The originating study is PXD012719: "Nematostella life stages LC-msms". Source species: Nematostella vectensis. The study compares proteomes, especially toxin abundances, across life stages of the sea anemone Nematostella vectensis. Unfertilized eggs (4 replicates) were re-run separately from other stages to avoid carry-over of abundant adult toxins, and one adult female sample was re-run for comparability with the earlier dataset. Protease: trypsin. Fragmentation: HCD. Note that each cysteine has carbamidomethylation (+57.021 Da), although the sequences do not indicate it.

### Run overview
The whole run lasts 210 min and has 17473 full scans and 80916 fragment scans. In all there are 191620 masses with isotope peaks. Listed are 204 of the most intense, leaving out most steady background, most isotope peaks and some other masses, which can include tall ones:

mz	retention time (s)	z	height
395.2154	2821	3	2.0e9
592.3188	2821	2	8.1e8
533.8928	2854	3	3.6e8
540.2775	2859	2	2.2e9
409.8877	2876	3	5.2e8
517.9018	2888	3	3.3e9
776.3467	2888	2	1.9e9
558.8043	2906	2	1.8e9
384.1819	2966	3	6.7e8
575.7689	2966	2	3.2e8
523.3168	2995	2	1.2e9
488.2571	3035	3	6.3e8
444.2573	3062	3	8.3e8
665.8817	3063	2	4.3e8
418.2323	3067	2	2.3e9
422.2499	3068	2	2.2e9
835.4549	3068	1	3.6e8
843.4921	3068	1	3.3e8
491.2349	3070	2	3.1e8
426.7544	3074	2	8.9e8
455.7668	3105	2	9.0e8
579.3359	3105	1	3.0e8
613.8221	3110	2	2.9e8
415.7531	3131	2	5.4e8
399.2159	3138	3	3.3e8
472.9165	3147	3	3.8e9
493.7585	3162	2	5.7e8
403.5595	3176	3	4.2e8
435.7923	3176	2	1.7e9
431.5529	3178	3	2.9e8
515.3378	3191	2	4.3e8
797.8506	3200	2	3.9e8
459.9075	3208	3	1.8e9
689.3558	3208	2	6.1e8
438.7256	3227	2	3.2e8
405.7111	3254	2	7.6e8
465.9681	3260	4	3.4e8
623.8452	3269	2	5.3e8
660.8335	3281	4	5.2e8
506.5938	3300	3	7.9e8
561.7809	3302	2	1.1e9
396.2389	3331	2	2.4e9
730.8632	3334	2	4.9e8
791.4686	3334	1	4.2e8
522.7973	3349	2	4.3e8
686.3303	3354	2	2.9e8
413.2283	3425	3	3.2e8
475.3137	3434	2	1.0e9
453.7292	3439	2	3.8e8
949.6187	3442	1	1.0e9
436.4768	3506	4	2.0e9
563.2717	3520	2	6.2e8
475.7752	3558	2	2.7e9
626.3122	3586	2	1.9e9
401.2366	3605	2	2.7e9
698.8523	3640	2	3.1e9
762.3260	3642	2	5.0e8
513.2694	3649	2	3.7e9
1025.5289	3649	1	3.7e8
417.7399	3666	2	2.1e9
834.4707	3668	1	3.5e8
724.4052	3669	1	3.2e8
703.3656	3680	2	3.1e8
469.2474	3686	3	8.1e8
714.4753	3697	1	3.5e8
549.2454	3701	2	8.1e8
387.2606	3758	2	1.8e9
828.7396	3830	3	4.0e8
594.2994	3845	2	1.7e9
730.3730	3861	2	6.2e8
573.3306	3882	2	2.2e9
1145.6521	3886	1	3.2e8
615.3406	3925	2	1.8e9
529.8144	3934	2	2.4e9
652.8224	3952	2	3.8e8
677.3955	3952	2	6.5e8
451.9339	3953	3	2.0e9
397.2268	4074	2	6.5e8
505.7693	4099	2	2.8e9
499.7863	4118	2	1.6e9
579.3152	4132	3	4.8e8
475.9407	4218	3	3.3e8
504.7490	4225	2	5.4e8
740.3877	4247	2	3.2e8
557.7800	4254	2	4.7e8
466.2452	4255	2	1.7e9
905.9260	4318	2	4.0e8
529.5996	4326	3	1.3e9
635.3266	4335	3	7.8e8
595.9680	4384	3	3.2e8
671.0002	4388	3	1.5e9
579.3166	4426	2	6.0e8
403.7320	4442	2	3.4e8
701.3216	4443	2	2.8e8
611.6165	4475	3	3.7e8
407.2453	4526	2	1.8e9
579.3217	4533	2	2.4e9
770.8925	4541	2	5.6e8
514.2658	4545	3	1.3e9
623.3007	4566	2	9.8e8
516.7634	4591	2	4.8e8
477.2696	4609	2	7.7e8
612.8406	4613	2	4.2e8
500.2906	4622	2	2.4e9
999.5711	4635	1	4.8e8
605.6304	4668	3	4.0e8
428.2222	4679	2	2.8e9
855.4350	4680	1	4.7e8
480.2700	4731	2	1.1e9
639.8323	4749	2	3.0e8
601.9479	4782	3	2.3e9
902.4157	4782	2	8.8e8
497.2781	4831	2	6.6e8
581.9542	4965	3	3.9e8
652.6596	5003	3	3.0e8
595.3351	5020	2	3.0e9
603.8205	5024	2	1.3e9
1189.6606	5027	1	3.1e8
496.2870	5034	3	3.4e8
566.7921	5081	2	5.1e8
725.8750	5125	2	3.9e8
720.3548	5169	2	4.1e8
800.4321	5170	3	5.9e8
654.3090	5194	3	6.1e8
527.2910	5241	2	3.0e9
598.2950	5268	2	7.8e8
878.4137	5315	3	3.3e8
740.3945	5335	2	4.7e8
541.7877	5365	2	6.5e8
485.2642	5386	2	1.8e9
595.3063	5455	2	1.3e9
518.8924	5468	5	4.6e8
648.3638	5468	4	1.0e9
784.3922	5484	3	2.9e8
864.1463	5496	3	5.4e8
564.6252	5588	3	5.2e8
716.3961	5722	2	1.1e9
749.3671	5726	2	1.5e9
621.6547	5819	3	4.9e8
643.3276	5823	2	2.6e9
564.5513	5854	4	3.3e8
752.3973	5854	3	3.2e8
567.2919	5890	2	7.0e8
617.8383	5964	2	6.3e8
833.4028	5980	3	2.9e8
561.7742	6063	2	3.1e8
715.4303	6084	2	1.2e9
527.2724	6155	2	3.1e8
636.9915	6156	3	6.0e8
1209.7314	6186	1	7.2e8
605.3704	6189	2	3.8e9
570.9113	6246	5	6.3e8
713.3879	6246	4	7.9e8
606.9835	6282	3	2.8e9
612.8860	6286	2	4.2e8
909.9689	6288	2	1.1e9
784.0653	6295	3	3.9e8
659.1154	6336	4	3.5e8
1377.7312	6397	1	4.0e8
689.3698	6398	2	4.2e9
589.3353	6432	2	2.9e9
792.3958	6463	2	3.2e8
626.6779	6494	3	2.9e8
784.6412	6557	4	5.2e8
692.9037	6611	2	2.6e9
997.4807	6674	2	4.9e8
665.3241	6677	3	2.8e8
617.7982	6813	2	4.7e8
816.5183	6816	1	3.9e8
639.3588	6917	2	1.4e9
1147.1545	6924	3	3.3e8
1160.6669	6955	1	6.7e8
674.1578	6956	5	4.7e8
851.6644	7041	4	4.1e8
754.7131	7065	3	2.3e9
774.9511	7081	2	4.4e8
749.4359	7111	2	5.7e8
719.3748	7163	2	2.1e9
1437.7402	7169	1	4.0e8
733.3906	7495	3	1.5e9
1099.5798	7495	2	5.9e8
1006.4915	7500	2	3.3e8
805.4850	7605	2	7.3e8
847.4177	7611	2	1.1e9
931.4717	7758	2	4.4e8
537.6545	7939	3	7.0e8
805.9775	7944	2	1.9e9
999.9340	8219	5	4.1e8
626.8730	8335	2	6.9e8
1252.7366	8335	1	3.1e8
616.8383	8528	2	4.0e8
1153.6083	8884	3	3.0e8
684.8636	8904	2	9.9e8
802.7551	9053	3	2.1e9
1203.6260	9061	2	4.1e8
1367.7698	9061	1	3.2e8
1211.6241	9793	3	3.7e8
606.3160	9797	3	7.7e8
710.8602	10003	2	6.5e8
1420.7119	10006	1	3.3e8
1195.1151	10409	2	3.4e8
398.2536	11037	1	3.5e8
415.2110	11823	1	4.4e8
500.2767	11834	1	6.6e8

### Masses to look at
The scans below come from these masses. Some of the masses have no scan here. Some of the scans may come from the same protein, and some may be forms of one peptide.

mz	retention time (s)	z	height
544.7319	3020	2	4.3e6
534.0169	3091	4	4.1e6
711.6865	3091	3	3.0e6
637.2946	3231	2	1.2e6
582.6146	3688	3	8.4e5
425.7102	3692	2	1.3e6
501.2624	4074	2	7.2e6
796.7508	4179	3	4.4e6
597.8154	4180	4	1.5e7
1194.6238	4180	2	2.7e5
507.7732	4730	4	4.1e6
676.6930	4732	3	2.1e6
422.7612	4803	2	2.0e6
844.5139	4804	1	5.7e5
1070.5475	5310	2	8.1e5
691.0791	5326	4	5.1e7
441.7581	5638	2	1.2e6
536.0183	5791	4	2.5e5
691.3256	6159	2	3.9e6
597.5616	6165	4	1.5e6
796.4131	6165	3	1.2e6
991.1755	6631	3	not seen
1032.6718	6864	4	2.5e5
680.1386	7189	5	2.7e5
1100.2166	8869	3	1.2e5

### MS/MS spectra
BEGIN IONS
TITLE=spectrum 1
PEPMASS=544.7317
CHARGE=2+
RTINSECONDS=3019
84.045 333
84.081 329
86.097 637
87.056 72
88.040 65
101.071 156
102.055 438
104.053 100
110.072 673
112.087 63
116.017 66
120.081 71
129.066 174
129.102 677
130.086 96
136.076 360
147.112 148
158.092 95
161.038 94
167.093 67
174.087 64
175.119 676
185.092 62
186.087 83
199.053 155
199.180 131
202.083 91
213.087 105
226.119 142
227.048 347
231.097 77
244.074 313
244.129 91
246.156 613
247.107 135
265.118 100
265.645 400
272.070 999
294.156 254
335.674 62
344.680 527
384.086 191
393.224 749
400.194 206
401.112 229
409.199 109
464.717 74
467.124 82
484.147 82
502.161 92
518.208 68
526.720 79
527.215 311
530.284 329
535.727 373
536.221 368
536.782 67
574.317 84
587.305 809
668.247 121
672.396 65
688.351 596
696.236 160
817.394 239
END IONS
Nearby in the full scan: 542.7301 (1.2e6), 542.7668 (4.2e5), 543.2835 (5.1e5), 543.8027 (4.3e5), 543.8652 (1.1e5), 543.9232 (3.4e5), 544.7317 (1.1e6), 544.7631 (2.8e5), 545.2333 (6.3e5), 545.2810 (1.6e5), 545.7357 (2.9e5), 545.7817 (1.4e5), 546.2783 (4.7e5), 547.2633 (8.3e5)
Annotated peaks: y1 +R at 175.119; y2 +A at 246.156; y3 +F at 393.224; y4 +H at 530.284; y4^2 at 265.645; y5 +G at 587.305; y5^2 at 294.156; b2 +(+26.02)-CG at 244.074; b4 +EE at 502.161; b6 +GH at 696.236; y1-NH3 at 158.092; b4-H2O at 484.147; a6 at 668.247; prec-H2O^2 at 535.727; prec-NH3^2 at 536.221; immonium E-H2O at 84.045; immonium E at 102.055; immonium H at 110.072; immonium R-NH3 at 112.087; immonium F at 120.081
Leading candidate: (+26.02)-CGEEGHFAR
Chance of being right: 0.40
Other possibilities: another sequence or form (prob. 0.60)

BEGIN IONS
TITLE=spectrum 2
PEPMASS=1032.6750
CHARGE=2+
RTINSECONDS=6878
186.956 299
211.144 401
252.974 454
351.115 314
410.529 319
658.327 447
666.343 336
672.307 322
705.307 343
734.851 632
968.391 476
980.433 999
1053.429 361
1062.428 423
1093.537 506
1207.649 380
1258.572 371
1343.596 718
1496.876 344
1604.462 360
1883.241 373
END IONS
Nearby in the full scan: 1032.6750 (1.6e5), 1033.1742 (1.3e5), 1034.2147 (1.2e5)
Annotated peaks: -
Leading candidate: no reliable match

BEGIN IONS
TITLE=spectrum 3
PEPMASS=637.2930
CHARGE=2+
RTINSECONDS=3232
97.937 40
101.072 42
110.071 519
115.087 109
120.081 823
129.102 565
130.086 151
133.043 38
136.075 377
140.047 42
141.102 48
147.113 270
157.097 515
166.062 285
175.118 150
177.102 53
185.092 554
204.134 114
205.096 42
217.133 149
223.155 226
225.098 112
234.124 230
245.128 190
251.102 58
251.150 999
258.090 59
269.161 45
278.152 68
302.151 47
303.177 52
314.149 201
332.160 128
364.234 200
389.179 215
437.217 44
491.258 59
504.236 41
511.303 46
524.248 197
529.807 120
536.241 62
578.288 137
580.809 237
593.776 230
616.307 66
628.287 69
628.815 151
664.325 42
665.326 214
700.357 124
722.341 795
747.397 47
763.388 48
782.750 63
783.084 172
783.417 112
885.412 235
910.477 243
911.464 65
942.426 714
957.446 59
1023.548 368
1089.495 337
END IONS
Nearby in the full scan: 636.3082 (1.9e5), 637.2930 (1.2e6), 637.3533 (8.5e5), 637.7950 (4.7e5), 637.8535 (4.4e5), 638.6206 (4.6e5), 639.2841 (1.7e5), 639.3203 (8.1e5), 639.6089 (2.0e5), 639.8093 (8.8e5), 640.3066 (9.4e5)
Annotated peaks: y1 +R at 175.118; y5 at 491.258; y6 +S at 578.288; y7 +S at 665.326; y8 +G at 722.341; y9 +Y at 885.412; y10 +G at 942.426; y11 +F at 1089.495; y12^2 +P at 593.776; b2 +SP at 185.092; b3 +F at 332.160; b4 +G at 389.179; y11-H2O^2 at 536.241; b3-H2O at 314.149; a2 at 157.097; prec-H2O^2 at 628.287; int(FG-CO) at 177.102; int(FG) at 205.096; int(PF-CO) at 217.133; int(PF) at 245.128; int(PFG) at 302.151; immonium F at 120.081; immonium Y at 136.075
Leading candidate: SPFGYGSSGTTGR
Chance of being right: 0.99

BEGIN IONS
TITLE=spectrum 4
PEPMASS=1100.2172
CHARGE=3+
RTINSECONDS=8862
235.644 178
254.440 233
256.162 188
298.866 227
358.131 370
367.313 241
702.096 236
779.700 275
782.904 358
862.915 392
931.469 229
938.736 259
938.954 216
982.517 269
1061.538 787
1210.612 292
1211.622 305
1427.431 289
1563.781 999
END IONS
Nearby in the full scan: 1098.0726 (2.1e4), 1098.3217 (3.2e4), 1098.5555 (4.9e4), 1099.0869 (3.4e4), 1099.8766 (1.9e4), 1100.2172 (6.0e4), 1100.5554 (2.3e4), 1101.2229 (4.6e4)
Annotated peaks: y8 at 982.517; y10 +LD at 1210.612; y13 +PQQ at 1563.781; y18^2 at 1061.538; b3 +NDQ at 358.131; int(AIA) at 256.162; y10 isotope at 1211.622
Leading candidate: NDQMYNLLAIALTLCPQQLDENVHSQLR at M+1
Chance of being right: 0.55
Other possibilities: another sequence or form (prob. 0.45)

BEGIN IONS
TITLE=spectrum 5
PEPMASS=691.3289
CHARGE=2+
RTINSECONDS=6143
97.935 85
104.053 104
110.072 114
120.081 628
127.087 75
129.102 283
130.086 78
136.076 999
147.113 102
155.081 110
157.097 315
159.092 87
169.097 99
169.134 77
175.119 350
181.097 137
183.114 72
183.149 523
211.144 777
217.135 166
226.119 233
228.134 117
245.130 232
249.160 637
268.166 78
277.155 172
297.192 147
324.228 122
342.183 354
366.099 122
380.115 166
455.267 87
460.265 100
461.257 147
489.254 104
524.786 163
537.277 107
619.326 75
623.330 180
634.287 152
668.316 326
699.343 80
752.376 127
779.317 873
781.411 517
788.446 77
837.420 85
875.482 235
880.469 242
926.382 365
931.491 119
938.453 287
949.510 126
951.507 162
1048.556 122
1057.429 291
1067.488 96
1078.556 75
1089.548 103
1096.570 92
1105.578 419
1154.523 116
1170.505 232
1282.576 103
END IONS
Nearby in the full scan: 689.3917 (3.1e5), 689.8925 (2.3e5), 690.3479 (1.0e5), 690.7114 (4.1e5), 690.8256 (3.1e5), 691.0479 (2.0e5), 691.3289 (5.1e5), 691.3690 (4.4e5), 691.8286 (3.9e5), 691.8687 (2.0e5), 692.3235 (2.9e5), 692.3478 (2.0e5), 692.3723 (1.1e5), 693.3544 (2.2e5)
Annotated peaks: y1 +R at 175.119; y3 +WV at 460.265; y4 +Y at 623.330; y5 +E at 752.376; y6 +W at 938.453; y7 +E at 1067.488; y8 +S at 1154.523; y10 +GA at 1282.576; b2 +VG at 157.097; b3 +A at 228.134; a2 at 129.102; immonium Y at 136.076; immonium W at 159.092
Leading candidate: VGASEWEYWVR
Chance of being right: 0.99
Likely also present: IPLMFPSMCER (2+, m/z 690.83): b2 at 211.144; b3 at 324.228; b4 at 455.267; y6 at 779.317; y7 at 926.382; y8 at 1057.429; y9 at 1170.505

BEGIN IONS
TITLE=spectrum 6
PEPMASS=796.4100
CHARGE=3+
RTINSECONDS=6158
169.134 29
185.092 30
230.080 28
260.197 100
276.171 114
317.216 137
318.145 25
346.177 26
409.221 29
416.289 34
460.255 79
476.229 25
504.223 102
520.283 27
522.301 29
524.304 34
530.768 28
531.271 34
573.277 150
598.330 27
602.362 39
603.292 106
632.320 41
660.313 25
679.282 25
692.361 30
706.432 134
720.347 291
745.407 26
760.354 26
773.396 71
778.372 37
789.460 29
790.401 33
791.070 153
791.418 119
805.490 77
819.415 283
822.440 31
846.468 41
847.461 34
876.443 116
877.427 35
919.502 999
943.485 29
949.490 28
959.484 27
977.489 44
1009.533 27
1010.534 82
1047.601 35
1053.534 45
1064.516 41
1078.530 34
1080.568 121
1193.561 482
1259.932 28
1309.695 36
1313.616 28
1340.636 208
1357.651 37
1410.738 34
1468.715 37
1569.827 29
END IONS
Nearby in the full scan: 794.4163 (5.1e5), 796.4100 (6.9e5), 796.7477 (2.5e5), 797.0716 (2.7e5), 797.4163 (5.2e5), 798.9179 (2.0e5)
Annotated peaks: y2 +IK at 260.197; y3 +G at 317.216; y4 +V at 416.289; y5 +W at 602.362; y7 +GY at 822.440; y8 +P at 919.502; y8^2 at 460.255; y9 +K at 1047.601; y9^2 at 524.304; y11 +DF at 1309.695; y12 +T at 1410.738; b5 at 573.277; b6 +F at 720.347; b7 +V at 819.415; b8 +G at 876.443; b9 +T at 977.489; b10 +T at 1078.530; b11 +D at 1193.561; b12 +F at 1340.636; b13 +K at 1468.715; b19^2 at 1064.516; b9-H2O at 959.484; b10-H2O^2 at 530.768; a7 at 791.418; a9 at 949.490; prec-H2O^3 at 790.401; int(FK) at 276.171; int(PGY) at 318.145; int(PGYW) at 504.223; int(PGYWV) at 603.292; int(PGYWVG) at 660.313; b10-H2O^2 isotope at 531.271
Leading candidate: RGEVMFVGTTDFKPGYWVGIK
Chance of being right: 0.99

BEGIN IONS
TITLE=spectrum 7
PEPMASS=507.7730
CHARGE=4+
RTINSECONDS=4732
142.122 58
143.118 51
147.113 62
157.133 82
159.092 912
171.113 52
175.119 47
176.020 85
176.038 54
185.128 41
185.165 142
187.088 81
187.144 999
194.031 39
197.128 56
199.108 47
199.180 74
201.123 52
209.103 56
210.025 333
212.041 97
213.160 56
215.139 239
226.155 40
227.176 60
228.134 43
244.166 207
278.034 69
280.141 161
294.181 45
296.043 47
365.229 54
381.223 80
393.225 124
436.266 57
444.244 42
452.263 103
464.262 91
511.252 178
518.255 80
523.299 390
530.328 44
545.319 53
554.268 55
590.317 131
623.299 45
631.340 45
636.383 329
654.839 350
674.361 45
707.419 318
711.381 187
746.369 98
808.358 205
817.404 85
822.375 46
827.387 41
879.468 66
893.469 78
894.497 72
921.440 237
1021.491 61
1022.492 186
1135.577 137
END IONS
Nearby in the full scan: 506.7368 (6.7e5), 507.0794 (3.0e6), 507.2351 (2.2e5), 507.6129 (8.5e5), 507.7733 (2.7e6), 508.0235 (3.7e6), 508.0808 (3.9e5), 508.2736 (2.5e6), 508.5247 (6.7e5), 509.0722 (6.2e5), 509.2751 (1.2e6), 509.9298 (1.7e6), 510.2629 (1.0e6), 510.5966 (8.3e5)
Annotated peaks: y1 +K at 147.113; y2 +P at 244.166; y3 +H at 381.223; y4 +A at 452.263; y5 +A at 523.299; y6 +L at 636.383; y7 +A at 707.419; b2 +TI at 215.139; b10 at 1022.492; b11 +L at 1135.577; y2-H2O at 226.155; b2-H2O at 197.128; a2 at 187.144; int(AL-CO) at 157.133; int(AL) at 185.128; int(IV-CO) at 185.165; int(HA) at 209.103; int(IV) at 213.160; int(VQ) at 228.134; int(AAH) at 280.141; int(LAAH) at 393.225; immonium W at 159.092
Leading candidate: TIVQGHAEGELWALAAHPK
Chance of being right: 0.99

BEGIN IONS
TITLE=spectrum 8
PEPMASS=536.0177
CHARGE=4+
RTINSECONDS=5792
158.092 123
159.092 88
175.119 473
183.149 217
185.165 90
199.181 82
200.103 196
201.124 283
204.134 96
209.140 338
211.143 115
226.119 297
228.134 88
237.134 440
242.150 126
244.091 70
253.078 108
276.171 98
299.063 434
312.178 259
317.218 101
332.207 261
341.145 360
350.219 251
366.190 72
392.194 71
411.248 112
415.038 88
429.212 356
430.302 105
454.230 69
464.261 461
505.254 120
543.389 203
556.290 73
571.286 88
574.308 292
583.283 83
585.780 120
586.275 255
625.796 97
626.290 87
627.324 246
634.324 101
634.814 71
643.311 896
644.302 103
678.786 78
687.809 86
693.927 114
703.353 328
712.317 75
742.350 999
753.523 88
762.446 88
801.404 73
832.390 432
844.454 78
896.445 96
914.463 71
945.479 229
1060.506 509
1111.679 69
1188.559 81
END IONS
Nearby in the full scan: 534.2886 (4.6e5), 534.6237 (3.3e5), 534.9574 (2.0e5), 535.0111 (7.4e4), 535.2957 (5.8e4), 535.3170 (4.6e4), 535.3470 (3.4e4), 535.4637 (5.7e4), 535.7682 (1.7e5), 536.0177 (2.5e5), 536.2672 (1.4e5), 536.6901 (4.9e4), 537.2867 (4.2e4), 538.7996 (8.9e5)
Annotated peaks: y1 +R at 175.119; y2 +H at 312.178; y3 +V at 411.248; y4 +Y at 574.308; y5 +E at 703.353; y6 +E at 832.390; y7 +I at 945.479; y8 +D at 1060.506; y9 +Q at 1188.559; y10^2 +P at 643.311; y10^3 at 429.212; b2 +HV at 237.134; b3 +I at 350.219; b4 +N at 464.261; b5 +Y at 627.324; b6 +D at 742.350; y1-NH3 at 158.092; y9-H2O^2 at 585.780; y9-NH3^2 at 586.275; b3-H2O at 332.207; a2 at 209.140; int(LP-CO) at 183.149; int(LP) at 211.143; int(PQ) at 226.119; int(IN) at 228.134; int(QD) at 244.091; int(PQD) at 341.145; int(DLPQ) at 454.230; int(PQDIEE) at 712.317
Leading candidate: HVINYDLPQDIEEYVHR at M+1
Chance of being right: 0.99

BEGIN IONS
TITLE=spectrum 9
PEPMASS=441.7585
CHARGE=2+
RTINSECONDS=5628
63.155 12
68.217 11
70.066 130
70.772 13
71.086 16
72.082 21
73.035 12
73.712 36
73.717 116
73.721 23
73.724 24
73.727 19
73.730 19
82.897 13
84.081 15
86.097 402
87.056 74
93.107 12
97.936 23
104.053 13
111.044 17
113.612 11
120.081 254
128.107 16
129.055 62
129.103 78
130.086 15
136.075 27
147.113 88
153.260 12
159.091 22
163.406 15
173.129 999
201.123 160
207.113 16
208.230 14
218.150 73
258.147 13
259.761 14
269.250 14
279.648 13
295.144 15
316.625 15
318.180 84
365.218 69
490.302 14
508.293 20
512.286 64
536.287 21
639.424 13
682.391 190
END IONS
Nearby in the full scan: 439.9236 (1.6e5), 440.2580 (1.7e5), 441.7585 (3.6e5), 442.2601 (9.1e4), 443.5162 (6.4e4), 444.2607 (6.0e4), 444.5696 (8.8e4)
Annotated peaks: y1 +K at 147.113; y2 +A at 218.150; y3 +F at 365.218; y4 +F at 512.286; y6 +GI at 682.391; b2 +SL at 201.123; b3 +G at 258.147; y1-H2O at 129.103; y1-NH3 at 130.086; a2 at 173.129; int(FF) at 295.144; int(GIF) at 318.180; immonium K-NH3 at 84.081; immonium L/I at 86.097; immonium F at 120.081
Leading candidate: SLGIFFAK
Chance of being right: 0.99

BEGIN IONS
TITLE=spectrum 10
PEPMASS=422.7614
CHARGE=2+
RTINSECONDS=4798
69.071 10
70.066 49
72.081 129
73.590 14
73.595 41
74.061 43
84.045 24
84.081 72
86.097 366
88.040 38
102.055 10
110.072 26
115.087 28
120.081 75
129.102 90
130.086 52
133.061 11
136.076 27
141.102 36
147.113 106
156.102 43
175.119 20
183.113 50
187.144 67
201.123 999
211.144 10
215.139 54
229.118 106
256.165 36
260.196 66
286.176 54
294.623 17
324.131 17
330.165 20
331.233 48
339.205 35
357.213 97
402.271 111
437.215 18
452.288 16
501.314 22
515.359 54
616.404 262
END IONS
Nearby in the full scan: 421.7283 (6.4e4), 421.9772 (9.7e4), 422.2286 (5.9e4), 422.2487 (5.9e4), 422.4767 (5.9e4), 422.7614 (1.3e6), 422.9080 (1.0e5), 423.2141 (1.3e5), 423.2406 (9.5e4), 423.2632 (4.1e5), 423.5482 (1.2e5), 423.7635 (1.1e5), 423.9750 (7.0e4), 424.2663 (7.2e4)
Annotated peaks: y1 +K at 147.113; y2 +L at 260.196; y3 +A at 331.233; y4 +A at 402.271; y5 +I at 515.359; y6 +T at 616.404; b2 +DI at 229.118; b3 +T at 330.165; y1-H2O at 129.102; y1-NH3 at 130.086; a1 at 88.040; a2 at 201.123; int(IT-CO) at 187.144; int(IT) at 215.139; int(IAA) at 256.165; int(TIA) at 286.176; int(TIAA) at 357.213; immonium T at 74.061; immonium K-NH3 at 84.081; immonium L/I at 86.097
Leading candidate: DITIAALK
Chance of being right: 0.99

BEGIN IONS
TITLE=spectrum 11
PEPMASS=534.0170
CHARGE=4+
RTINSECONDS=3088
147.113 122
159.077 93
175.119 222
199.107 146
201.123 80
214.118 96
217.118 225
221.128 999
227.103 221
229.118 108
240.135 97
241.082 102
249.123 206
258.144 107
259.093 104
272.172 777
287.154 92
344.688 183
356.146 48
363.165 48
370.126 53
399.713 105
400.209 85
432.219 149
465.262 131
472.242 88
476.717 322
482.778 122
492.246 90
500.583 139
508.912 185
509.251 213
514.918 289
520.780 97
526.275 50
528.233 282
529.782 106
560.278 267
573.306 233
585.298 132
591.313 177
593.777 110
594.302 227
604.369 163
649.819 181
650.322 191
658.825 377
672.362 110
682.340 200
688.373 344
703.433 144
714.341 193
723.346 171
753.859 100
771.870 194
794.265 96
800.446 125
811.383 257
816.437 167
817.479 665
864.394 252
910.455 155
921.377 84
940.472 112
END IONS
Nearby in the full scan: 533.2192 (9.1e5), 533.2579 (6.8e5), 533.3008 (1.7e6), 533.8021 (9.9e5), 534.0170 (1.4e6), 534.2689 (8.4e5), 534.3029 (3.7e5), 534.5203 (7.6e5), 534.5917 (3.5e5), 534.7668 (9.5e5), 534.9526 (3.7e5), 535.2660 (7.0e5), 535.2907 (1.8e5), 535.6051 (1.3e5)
Annotated peaks: y1 +R at 175.119; y3 +QE at 432.219; y4 +Q at 560.278; y6 +QK at 816.437; y7^2 +L at 465.262; y8^2 +E at 529.782; y9^2 +E at 594.302; y10^2 +E at 658.825; y12^2 +PE at 771.870; y12^3 at 514.918; b5 at 591.313; b6 +P at 688.373; b6^2 at 344.688; b12^2 at 723.346; y6-H2O^2 at 399.713; y8-H2O^2 at 520.780; y9-H2O^2 at 585.298; y10-H2O^2 at 649.819; b5-H2O at 573.306; b5-H2O^2 at 287.154; b12-H2O^2 at 714.341; int(PEE) at 356.146; y10-H2O^2 isotope at 650.322
Leading candidate: FKEVSPEEEELQKQQER
Chance of being right: 0.98

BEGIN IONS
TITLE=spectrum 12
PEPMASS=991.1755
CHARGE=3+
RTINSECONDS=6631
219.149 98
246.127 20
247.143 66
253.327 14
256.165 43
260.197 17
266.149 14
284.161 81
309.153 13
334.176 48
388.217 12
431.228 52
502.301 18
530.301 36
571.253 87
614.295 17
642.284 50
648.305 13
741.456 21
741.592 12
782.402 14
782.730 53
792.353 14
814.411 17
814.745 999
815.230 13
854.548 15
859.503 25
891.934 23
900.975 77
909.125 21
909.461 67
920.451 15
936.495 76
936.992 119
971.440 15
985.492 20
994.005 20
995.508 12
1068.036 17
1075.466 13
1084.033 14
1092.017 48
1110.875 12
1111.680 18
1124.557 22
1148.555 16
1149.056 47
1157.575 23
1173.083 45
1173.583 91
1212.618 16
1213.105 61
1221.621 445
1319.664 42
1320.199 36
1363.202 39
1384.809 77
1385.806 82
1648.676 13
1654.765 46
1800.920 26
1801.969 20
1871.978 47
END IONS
Annotated peaks: y2 +LK at 260.197; y7 at 859.503; y15 at 1800.920; y15^2 at 900.975; y16 +A at 1871.978; y16^2 at 936.495; y17^2 +D at 994.005; y19^2 +NF at 1124.557; y20^2 +P at 1173.083; y21^2 +P at 1221.621; y23^2 +PV at 1319.664; y24^2 +S at 1363.202; y24^3 at 909.125; b2 +FV at 247.143; b3 +S at 334.176; b4 +P at 431.228; b5 +V at 530.301; y21-H2O^2 at 1212.618; y21-NH3^2 at 1213.105; a2 at 219.149; a5 at 502.301; prec-NH3^3 at 985.492; int(APP) at 266.149; int(VSP) at 284.161; int(PPN) at 309.153; int(PPNFD) at 571.253; int(PPNFDA) at 642.284; y24^3 isotope at 909.461; y16^2 isotope at 936.992; y20^2 isotope at 1173.583
Leading candidate: FVSPVPPNFDAPPANYNREPFNLQLK
Chance of being right: 0.90

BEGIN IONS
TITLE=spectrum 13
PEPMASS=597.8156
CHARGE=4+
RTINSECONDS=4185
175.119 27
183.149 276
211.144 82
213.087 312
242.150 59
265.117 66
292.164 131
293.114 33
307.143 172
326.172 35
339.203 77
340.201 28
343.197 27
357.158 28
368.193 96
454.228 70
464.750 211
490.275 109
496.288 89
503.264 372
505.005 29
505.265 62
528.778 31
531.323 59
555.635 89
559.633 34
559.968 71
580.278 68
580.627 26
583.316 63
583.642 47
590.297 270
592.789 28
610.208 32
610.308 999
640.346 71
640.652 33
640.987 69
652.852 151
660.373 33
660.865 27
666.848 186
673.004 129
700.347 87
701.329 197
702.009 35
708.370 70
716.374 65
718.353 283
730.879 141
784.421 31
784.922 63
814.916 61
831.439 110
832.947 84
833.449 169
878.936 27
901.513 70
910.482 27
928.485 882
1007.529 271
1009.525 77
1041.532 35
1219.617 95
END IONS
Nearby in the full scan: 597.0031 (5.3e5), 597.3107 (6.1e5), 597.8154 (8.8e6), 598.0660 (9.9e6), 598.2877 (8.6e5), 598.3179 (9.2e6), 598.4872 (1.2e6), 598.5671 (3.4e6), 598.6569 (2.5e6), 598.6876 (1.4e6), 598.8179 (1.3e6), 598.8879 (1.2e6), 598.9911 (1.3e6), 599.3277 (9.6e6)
Annotated peaks: y2 +CK at 307.143; y4 +PV at 503.264; y5 +S at 590.297; y6 +Q at 718.353; y7 +I at 831.439; y8 +P at 928.485; y8^2 at 464.750; y9^2 +Q at 528.778; b2 +YK at 292.164; b5 +GYK at 640.346; b10 at 1007.529; b12 +PD at 1219.617; b12^2 at 610.308; b13^2 +I at 666.848; b14^2 +Q at 730.879; y6-H2O at 700.347; y6-NH3 at 701.329; y8-H2O at 910.482; int(PI-CO) at 183.149; int(PI) at 211.144; int(PD) at 213.087; int(IQ) at 242.150; int(PDI) at 326.172; int(IQP) at 339.203; int(PVC) at 357.158; int(PGGGV) at 368.193; int(PDIQ) at 454.228
Leading candidate: YKGYKPGGGVPDIQPIQSPVCK
Chance of being right: 0.99

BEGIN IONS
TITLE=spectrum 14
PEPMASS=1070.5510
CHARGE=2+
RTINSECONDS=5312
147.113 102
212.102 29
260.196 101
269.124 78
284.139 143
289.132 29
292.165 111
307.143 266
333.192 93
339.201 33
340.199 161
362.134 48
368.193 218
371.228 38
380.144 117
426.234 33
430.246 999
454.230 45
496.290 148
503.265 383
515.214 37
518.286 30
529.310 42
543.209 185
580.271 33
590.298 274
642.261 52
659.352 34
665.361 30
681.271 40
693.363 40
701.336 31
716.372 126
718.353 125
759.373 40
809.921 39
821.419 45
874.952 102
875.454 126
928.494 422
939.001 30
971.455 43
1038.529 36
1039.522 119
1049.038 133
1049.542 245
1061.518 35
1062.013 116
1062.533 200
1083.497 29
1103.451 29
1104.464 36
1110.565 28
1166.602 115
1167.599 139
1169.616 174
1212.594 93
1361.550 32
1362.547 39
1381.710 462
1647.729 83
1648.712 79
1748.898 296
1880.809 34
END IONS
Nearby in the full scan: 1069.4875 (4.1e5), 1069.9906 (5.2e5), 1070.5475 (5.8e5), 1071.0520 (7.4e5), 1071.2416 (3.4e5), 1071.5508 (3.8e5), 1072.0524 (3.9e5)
Compared with scan 13, this peptide measures about 248.15 Da lighter. Shared peaks include scan 13's y2, y4, y5, y6 and y8. Shifted by that mass: scan 13's b10 to 759.373 (b8 here), b12 to 971.455 (b10 here).
Annotated peaks: y1 +K at 147.113; y2 +C at 307.143; y4 +PV at 503.265; y5 +S at 590.298; y6 +Q at 718.353; y8 +PI at 928.494; y12 at 1381.710; y17 at 1748.898; y17^2 at 874.952; y18^2 +K at 939.001; b8 at 759.373; b10 +PD at 971.455; b12 +IQ at 1212.594; y2-H2O at 289.132; y6-NH3 at 701.336; y9-H2O at 1038.529; y9-NH3 at 1039.522; int(PGG) at 212.102; int(PGGG) at 269.124; int(YK) at 292.165; int(IQP) at 339.201; int(KPGG) at 340.199; int(PGGGV) at 368.193; int(PIQS) at 426.234; int(PDIQ) at 454.230; y17^2 isotope at 875.454
Leading candidate: (+43.01)-GYKPGGGVPDIQPIQSPVCK
Chance of being right: 0.75
Other possibilities: GYK(+43.01)PGGGVPDIQPIQSPVCK (prob. 0.05); another sequence or form (prob. 0.20)

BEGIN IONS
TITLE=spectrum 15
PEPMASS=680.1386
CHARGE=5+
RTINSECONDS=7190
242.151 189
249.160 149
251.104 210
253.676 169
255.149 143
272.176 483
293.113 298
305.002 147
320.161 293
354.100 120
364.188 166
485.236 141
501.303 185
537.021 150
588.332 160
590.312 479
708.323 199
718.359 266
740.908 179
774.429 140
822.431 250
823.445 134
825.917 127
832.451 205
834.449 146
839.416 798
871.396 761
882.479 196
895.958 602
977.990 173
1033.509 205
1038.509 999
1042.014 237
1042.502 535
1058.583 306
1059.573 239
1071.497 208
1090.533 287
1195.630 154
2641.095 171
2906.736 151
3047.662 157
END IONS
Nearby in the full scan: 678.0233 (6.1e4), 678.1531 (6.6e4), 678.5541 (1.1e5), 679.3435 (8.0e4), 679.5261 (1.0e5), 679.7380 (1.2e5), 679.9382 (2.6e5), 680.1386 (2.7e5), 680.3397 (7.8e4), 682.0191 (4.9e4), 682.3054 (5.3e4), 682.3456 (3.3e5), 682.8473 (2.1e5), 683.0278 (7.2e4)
Annotated peaks: y6 at 708.323; y7 +Y at 871.396; y9 +SI at 1071.497; b11^2 at 718.359; b13^2 +QN at 839.416; b14^2 +L at 895.958; b16^2 +YE at 1042.014; b16-NH3^2 at 1033.509; int(SIY) at 364.188; int(LEQN) at 485.236
Leading candidate: FIHFFHQHVLEQNLYEIQSIYENGFNK at M+2
Chance of being right: 0.85
Other possibilities: another sequence or form (prob. 0.15)

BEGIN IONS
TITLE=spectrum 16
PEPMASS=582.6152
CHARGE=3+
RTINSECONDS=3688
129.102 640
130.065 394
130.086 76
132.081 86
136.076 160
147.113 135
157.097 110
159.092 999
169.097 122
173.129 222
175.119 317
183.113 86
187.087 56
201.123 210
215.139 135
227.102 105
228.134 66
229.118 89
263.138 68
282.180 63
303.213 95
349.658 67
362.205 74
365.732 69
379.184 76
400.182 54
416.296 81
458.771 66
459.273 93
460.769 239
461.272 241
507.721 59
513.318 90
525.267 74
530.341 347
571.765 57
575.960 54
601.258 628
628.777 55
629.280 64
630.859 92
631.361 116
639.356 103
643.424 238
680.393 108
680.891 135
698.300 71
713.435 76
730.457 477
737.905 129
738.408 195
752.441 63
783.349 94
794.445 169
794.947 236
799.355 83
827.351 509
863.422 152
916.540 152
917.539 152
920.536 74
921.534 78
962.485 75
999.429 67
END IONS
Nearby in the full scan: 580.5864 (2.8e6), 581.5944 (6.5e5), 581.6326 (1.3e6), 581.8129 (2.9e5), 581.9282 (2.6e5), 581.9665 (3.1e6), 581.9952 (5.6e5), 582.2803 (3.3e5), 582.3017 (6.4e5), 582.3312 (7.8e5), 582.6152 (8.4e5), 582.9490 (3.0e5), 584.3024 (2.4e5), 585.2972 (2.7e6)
Annotated peaks: y1 +K at 147.113; y3 +SQ at 362.205; y4 +Y at 525.267; y4^2 at 263.138; y6 +EE at 783.349; y8 +SE at 999.429; b2 +VE at 229.118; b8 at 962.485; y1-H2O at 129.102; y1-NH3 at 130.086; a2 at 201.123; immonium Y at 136.076
Leading candidate: VEKFEISEEEYSQK at M+1
Chance of being right: 0.85
Other possibilities: another sequence or form (prob. 0.15)

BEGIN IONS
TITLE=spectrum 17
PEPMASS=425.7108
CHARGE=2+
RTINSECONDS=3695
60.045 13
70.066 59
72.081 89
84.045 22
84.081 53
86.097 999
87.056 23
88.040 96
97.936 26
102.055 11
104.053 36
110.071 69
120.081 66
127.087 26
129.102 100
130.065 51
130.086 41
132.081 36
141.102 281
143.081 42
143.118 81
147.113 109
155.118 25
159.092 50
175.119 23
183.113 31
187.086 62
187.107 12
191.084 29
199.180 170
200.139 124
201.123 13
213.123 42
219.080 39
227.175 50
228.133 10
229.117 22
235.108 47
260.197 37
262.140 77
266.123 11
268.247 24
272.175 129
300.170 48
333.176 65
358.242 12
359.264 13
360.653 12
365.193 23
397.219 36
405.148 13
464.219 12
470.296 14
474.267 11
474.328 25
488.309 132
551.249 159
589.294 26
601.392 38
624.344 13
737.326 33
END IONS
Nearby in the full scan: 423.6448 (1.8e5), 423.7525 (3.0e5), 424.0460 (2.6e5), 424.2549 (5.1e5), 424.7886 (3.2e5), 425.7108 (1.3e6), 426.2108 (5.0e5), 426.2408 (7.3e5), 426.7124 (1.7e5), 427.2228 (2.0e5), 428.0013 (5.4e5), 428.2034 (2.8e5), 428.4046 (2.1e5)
Annotated peaks: y1 +K at 147.113; y2 +D at 262.140; y3 +A at 333.176; y4 +M at 464.219; y5 +S at 551.249; y6 +W at 737.326; b2 +LW at 300.170; y1-H2O at 129.102; y1-NH3 at 130.086; y6-NH3^2 at 360.653; a2 at 272.175; int(SM-CO) at 191.084; int(SM) at 219.080; immonium S at 60.045; immonium K-NH3 at 84.081; immonium L/I at 86.097; immonium D at 88.040; immonium M at 104.053; immonium W at 159.092
Leading candidate: LWSMADK
Chance of being right: 0.99

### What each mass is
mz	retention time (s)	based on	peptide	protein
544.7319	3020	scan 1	(+26.02)-CGEEGHFAR (only a guess)	RNA helicase (J7GY52), if the peptide is right
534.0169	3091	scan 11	FKEVSPEEEELQKQQER	CAP-Gly domain-containing protein (A7S7S7)
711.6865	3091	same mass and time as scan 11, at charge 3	FKEVSPEEEELQKQQER	CAP-Gly domain-containing protein (A7S7S7)
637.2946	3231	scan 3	SPFGYGSSGTTGR	RNA helicase (J7GY52)
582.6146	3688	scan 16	VEKFEISEEEYSQK at M+1	CAP-Gly domain-containing protein (A7S7S7)
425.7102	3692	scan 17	LWSMADK	Echinoderm microtubule-associated protein-like 6 (A7RIZ6)
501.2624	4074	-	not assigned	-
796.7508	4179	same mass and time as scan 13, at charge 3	YKGYKPGGGVPDIQPIQSPVCK	Uncharacterized protein (A7SUN8)
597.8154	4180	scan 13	YKGYKPGGGVPDIQPIQSPVCK	Uncharacterized protein (A7SUN8)
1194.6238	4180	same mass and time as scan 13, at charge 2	YKGYKPGGGVPDIQPIQSPVCK	Uncharacterized protein (A7SUN8)
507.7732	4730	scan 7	TIVQGHAEGELWALAAHPK	Echinoderm microtubule-associated protein-like 6 (A7RIZ6)
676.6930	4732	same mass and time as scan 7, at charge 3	TIVQGHAEGELWALAAHPK	Echinoderm microtubule-associated protein-like 6 (A7RIZ6)
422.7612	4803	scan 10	DITIAALK	CAP-Gly domain-containing protein (A7S7S7)
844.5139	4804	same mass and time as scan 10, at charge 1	DITIAALK	CAP-Gly domain-containing protein (A7S7S7)
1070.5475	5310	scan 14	(+43.01)-GYKPGGGVPDIQPIQSPVCK (uncertain)	Uncharacterized protein (A7SUN8), if the peptide is right
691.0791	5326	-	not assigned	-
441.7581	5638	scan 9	SLGIFFAK	ubiquitinyl hydrolase 1 (A7SNS9)
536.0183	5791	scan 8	HVINYDLPQDIEEYVHR at M+1	RNA helicase (J7GY52)
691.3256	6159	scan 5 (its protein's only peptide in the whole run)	VGASEWEYWVR	C-mannosyltransferase DPY19L1 (A7ST13) (rests on one peptide)
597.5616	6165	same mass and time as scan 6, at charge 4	RGEVMFVGTTDFKPGYWVGIK	CAP-Gly domain-containing protein (A7S7S7)
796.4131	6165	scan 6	RGEVMFVGTTDFKPGYWVGIK	CAP-Gly domain-containing protein (A7S7S7)
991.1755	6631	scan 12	FVSPVPPNFDAPPANYNREPFNLQLK	v1g169424
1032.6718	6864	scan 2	not assigned	-
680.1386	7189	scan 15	FIHFFHQHVLEQNLYEIQSIYENGFNK at M+2	v1g169424
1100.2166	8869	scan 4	NDQMYNLLAIALTLCPQQLDENVHSQLR at M+1 (uncertain)	v1g169424, if the peptide is right

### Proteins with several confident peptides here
- Scans 3 and 8: 2 peptides of RNA helicase (J7GY52). These scans cover residues 150-162 and 767-783 of its 906 residues. Scan 1 may belong here too.
- Scans 6, 10, 11 and 16: 4 peptides of CAP-Gly domain-containing protein (NEMVEDRAFT_v1g186704, A7S7S7). These scans cover residues 30-37, 104-117, 133-149 and 175-195 of its 246 residues.
- Scans 7 and 17: 2 peptides of Echinoderm microtubule-associated protein-like 6 (NEMVEDRAFT_v1g83511, A7RIZ6). These scans cover residues 318-336 and 351-357 of its 657 residues.
- Scans 12 and 15: 2 peptides of Eukaryotic translation initiation factor 3 subunit L (v1g169424, A7SDW5). These scans cover residues 42-68 and 385-410 of its 525 residues. Scan 4 may belong here too.